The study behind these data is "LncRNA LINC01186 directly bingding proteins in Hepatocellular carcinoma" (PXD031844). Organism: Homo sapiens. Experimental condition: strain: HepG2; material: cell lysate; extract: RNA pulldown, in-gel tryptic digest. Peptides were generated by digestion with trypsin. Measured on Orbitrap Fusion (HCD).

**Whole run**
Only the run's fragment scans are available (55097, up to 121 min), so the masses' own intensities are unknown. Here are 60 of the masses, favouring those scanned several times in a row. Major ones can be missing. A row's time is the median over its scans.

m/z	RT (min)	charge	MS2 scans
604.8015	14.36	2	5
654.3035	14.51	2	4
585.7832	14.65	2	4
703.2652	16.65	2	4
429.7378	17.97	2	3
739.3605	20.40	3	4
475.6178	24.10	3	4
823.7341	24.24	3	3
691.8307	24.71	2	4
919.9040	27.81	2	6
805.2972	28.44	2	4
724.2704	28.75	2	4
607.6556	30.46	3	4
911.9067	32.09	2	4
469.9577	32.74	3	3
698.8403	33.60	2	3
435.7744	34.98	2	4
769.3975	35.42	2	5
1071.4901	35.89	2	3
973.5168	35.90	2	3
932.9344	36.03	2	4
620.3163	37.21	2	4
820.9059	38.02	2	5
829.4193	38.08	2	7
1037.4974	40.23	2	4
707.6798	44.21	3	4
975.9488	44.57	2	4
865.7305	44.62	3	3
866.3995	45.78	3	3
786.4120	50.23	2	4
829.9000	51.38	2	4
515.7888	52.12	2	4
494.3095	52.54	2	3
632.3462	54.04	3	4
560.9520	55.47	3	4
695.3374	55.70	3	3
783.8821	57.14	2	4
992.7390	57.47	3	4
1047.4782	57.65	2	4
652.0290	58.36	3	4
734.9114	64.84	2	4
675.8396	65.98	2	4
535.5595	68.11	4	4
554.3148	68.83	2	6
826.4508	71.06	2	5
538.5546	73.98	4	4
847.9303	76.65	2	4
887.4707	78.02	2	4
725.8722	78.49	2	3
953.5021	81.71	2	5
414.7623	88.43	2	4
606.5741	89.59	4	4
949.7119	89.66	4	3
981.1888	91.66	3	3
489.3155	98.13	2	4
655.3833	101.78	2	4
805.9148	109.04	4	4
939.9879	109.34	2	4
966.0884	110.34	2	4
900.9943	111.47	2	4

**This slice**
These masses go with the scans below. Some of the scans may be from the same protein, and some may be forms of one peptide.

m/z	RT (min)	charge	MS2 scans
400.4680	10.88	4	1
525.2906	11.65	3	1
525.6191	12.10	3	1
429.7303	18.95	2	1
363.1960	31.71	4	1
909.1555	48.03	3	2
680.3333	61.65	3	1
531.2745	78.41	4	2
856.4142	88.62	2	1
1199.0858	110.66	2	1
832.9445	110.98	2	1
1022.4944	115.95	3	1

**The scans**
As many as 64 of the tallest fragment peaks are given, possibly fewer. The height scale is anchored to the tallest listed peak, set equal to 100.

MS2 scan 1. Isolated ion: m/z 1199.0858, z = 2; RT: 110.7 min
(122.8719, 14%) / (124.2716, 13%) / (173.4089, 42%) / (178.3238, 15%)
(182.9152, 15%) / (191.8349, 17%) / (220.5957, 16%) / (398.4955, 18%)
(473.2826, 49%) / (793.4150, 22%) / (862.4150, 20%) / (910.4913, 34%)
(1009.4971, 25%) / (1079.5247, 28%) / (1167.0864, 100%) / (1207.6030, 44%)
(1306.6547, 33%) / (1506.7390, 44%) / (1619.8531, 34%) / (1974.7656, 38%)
Ion assignments:
1167.09  parent-CH4SO++
473.28  y4
1207.60  y10
1506.74  y13
1619.85  y14
910.49  y16++
1306.65  y11
1079.52  y9
862.42  y7-H2O
Peptide candidates:
1. SLDM[Oxidation]DSIIAEVKAQYEDIANR | fairly confident

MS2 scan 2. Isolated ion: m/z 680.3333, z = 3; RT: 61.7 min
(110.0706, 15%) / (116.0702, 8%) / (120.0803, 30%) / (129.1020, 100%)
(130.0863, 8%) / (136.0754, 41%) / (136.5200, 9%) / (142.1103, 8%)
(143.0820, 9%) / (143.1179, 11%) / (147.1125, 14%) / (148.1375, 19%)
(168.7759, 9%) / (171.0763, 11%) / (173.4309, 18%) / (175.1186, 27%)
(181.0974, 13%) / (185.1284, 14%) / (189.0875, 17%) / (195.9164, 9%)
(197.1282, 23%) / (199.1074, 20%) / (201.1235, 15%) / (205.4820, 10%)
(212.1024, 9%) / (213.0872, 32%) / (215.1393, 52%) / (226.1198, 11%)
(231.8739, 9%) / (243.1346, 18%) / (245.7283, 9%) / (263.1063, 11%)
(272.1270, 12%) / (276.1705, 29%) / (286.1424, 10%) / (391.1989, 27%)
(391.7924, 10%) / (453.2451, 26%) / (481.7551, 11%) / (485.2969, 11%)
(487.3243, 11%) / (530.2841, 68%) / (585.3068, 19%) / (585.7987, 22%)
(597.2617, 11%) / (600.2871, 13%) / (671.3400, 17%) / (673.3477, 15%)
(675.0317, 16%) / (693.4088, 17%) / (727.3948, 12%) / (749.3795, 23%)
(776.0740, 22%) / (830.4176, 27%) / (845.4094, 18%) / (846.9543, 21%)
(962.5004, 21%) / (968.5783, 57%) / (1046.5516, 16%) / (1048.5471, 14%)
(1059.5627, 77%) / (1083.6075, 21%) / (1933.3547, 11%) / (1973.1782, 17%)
Ion assignments:
1059.56  y9
530.28  y9++
215.14  a2
136.08  Y immonium
120.08  F immonium
175.12  y1
453.25  y7++
749.38  y12++
585.80  y10-NH3++
962.50  y8
585.31  y10-H2O++
243.13  b2
693.41  y5
481.76  y8++
Peptide candidates:
1. ELSPDFYQPGPDYVKQR | fairly confident

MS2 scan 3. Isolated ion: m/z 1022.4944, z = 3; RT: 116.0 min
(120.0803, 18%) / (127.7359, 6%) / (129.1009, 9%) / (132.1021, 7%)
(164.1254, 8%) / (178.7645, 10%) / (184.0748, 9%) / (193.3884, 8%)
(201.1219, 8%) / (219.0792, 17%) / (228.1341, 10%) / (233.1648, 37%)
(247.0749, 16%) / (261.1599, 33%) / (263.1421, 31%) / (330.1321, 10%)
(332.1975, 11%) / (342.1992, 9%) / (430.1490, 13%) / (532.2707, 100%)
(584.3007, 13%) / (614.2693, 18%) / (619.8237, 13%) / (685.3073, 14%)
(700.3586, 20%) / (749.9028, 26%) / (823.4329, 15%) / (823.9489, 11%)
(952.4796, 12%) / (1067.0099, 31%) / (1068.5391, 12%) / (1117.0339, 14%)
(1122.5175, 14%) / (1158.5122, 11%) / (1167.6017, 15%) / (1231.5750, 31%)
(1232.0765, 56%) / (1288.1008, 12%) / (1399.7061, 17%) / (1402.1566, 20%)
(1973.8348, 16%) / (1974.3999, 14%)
Ion assignments:
1232.08  b24++ iso1
233.16  a2
261.16  b2
263.14  y2
1231.58  b24++
1067.01  b21++
749.90  b15++
700.36  b14++
1402.16  b27++
120.08  F immonium
219.08  int(DM-CO)
1399.71  b14
247.07  int(DM)
823.43  b16++
952.48  b18++
1288.10  b25++
332.20  b3
330.13  int(DVD)
132.10  y1
Peptide candidates:
1. FLAPKDKPSGDTAAVFEEGGDVDDLLDMI | fairly confident

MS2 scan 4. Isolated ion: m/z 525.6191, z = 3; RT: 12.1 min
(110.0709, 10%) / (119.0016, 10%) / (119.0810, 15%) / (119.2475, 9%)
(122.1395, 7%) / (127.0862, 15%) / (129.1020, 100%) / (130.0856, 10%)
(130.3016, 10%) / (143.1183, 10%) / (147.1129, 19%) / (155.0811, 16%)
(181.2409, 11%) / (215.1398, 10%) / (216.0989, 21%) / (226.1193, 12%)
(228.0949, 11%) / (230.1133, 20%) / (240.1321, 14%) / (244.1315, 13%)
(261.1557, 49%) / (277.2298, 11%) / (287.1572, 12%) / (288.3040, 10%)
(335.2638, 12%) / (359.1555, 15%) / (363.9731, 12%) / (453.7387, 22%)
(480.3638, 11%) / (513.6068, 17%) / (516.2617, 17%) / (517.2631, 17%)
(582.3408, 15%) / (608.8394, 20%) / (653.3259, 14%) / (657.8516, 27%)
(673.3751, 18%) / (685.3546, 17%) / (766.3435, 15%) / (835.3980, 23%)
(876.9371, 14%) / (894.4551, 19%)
Ion assignments:
129.10  y1-H2O
261.16  y2
657.85  b11++
608.84  y10++
230.11  b2
147.11  y1
673.38  y11++
359.16  b3
244.13  b4++
130.09  y1-NH3
Peptide candidates:
1. TQEKEQIKTLN[Deamidated]NK | tentative

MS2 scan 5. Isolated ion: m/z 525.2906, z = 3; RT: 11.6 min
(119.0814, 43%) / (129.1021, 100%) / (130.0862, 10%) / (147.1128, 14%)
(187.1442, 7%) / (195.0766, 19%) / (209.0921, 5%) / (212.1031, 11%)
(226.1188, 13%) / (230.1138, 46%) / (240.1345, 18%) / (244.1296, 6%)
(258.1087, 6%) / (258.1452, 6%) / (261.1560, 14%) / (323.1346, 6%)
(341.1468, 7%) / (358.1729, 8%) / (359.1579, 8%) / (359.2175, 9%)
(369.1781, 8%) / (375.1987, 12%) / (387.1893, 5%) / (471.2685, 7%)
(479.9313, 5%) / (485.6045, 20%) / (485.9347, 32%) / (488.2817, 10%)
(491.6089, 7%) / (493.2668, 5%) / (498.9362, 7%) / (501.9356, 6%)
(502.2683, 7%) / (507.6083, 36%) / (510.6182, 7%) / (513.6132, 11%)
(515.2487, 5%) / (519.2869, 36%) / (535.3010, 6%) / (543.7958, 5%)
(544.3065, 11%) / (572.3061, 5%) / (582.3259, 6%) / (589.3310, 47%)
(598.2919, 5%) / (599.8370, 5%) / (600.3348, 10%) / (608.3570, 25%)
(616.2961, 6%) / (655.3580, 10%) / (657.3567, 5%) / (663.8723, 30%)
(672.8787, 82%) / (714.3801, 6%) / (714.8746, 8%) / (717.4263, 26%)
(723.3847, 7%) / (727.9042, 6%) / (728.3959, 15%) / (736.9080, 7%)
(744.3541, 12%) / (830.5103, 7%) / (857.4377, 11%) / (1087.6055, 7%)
Ion assignments:
129.10  y1-H2O
672.88  y11++
589.33  y5
230.11  b2
519.29  parent-H2O+++
663.87  y11-H2O++
717.43  y6
608.36  y10++
240.13  int(EK-H2O)
728.40  y12-NH3++
261.16  y2
147.11  y1
744.35  b6
375.20  y3
544.31  y9++
857.44  b7
212.10  b2-H2O
488.28  y4
600.33  b10++
130.09  y1-NH3
359.22  y6++
359.16  b3
369.18  int(EKE-H2O)
358.17  y3-NH3
736.91  y12++
830.51  y7
1087.61  y9
491.61  y12+++
341.15  b3-H2O
727.90  y12-H2O++
258.15  int(EK)
244.13  b4++
535.30  y9-H2O++
714.38  b12++
616.30  b5
258.11  int(QE)
493.27  b8++
572.31  y5-NH3
515.25  int(QEKE)
657.36  b11++
543.80  b9++
387.19  int(EKE)
Peptide candidates:
1. TQEKEQIKTLNNK | confident

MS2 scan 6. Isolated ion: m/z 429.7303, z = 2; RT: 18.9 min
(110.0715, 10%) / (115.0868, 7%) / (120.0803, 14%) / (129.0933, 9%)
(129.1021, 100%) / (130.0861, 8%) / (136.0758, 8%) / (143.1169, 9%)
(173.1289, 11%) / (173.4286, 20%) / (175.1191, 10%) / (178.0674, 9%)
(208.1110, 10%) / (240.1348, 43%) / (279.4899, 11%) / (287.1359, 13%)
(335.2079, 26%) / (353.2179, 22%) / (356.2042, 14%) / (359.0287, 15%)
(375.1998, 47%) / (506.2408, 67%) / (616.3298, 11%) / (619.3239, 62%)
Ion assignments:
506.24  y4
619.32  y5
375.20  y3
240.13  b2
335.21  b3-H2O
353.22  b3
356.20  b6++
287.14  y2-NH3
Peptide candidates:
1. [Gln->pyro-Glu]-QKLMARE | fairly confident

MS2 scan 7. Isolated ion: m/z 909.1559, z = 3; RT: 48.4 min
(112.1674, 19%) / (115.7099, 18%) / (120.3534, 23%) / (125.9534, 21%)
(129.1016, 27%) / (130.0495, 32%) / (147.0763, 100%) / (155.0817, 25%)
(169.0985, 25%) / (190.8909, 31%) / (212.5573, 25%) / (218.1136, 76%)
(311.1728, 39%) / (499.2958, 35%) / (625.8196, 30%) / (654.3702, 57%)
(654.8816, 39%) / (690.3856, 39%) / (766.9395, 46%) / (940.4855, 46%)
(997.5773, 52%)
Ion assignments:
147.08  y1
218.11  y2
654.37  b16++
997.58  b12
311.17  int(AAAP)
499.30  b12++
130.05  y1-NH3
169.10  int(AP)
Peptide candidates:
1. KTKAAAAAAAAAPAAAATAPTTAATTAATAAQ | tentative

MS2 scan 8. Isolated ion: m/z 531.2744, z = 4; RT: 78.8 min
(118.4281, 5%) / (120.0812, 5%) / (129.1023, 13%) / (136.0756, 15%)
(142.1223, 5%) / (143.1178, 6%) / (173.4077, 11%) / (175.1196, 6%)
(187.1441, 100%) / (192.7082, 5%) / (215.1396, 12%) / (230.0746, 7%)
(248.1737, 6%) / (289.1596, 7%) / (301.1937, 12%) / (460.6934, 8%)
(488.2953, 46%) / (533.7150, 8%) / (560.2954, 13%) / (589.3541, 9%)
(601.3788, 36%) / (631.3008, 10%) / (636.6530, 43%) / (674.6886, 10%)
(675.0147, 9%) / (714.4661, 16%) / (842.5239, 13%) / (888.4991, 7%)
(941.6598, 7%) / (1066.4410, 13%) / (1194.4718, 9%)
Ion assignments:
187.14  a2
488.30  y4
636.65  y15+++
601.38  y5
714.47  y6
136.08  Y immonium
842.52  y7
560.30  y13+++
301.19  y5++
215.14  b2
289.16  y2
175.12  y1
Peptide candidates:
1. TLNDMRQEYEQLIAKNR | confident

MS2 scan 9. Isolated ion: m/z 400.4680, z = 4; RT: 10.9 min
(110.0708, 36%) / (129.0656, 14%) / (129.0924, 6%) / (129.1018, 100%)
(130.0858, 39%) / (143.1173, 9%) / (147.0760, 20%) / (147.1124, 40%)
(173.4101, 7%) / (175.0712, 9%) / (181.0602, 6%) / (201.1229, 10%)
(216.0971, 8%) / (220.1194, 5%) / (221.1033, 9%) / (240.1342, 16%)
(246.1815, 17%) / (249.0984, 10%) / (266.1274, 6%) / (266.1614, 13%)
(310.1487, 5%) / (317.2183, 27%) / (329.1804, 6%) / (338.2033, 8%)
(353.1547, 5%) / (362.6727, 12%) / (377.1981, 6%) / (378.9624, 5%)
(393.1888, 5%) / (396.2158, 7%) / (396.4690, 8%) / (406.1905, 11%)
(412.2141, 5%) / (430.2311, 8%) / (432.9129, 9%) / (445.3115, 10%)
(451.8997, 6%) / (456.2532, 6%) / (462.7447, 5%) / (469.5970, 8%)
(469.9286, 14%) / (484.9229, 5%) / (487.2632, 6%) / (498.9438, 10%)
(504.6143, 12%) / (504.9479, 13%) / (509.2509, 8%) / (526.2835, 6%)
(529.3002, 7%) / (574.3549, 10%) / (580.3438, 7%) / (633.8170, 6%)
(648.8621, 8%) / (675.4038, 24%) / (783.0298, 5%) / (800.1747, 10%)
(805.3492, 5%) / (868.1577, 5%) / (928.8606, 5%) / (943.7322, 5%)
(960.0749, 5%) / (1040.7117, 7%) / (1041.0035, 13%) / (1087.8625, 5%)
Ion assignments:
129.10  y1-H2O
147.11  y1
130.09  y1-NH3
110.07  H immonium
317.22  y3
675.40  y6
147.08  a2
246.18  y2
504.95  y13+++ iso1
266.16  int(HK)
504.61  y13+++
406.19  b7++
574.35  y5
445.31  y4
175.07  b2
432.91  y11+++
430.23  int(TEKA)
648.86  y11++
396.47  parent-NH3++++ iso1
338.20  y6++
216.10  int(SQ)
580.34  y10++
396.22  parent-NH3++++
329.18  int(EKA)
451.90  b12+++
353.15  int(SQH)
484.92  b13+++
Peptide candidates:
1. SSQHKQDLTEKAVK | confident

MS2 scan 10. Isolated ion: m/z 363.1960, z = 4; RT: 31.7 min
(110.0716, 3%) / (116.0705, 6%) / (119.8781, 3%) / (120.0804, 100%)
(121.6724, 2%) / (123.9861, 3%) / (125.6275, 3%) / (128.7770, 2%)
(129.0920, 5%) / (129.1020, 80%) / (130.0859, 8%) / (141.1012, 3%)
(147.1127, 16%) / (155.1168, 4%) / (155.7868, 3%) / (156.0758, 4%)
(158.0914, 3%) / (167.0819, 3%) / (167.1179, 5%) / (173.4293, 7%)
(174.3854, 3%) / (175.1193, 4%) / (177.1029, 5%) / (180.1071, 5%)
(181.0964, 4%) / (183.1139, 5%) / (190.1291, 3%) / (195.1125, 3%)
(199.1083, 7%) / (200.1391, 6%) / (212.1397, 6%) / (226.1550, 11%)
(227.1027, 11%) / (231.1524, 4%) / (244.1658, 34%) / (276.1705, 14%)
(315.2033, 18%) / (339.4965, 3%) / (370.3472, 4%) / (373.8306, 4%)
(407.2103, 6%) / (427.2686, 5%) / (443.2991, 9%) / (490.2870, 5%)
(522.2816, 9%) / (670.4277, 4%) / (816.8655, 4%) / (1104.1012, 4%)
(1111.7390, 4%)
Ion assignments:
120.08  F immonium
129.10  y1-H2O
244.17  y2
315.20  y3
147.11  y1
276.17  b2
227.10  int(PE)
226.16  y2-H2O
443.30  y4
522.28  y9++
130.09  y1-NH3
199.11  int(PE-CO)
200.14  int(KA)
407.21  b3
427.27  int(NIKA)
670.43  y6
Peptide candidates:
1. FKMPEM[Oxidation]NIKAPK | confident

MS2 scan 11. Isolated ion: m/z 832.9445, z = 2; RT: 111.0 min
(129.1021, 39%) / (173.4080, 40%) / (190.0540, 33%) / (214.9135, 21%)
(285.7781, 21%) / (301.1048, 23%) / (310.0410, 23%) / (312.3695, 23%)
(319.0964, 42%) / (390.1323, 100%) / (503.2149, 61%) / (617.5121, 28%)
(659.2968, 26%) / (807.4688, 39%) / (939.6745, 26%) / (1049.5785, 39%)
Ion assignments:
390.13  b3
503.21  b4
319.10  b2
807.47  y7
129.10  y1-H2O
1049.58  y9
190.05  b1
Peptide candidates:
1. [Acetyl]-M[Oxidation]EALILEPSLYTVK | fairly confident

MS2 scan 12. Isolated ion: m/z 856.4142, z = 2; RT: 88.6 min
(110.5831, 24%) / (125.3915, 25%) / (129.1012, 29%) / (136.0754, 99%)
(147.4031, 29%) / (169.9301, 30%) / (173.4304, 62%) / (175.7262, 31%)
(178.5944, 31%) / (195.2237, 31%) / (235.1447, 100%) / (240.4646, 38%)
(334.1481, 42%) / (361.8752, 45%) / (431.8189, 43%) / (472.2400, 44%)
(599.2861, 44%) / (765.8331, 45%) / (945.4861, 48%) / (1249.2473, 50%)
Ion assignments: -
Peptide candidates: unidentified

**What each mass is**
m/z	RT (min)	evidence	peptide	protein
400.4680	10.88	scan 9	SSQHKQDLTEKAVK	CKAP4
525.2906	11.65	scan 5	TQEKEQIKTLNNK	KRT8 (or a close relative)
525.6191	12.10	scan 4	TQEKEQIKTLN[Deamidated]NK (only a guess)	KRT8 (or a close relative), if the peptide is right
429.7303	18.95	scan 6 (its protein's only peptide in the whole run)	[Gln->pyro-Glu]-QKLMARE	RPL17 (rests on one peptide)
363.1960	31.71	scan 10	FKMPEM[Oxidation]NIKAPK	AHNAK
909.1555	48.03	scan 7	KTKAAAAAAAAAPAAAATAPTTAATTAATAAQ (uncertain)	SRP14, if the peptide is right
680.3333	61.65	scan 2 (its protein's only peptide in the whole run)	ELSPDFYQPGPDYVKQR	JPH1 (rests on one peptide)
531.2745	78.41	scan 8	TLNDMRQEYEQLIAKNR	KRT9 (or a close relative), a contaminant
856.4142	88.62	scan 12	unassigned	-
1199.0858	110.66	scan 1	SLDM[Oxidation]DSIIAEVKAQYEDIANR	KRT8 (or a close relative)
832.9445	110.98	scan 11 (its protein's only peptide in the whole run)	[Acetyl]-M[Oxidation]EALILEPSLYTVK	COPZ1 (rests on one peptide)
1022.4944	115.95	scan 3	FLAPKDKPSGDTAAVFEEGGDVDDLLDMI	XRCC5

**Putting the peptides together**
- Scans 1 and 5: 2 peptides of Keratin, type II cytoskeletal 8 (KRT8, P05787). These scans cover residues 89-101 and 253-273 of its 483 residues. Scan 4 may belong here too.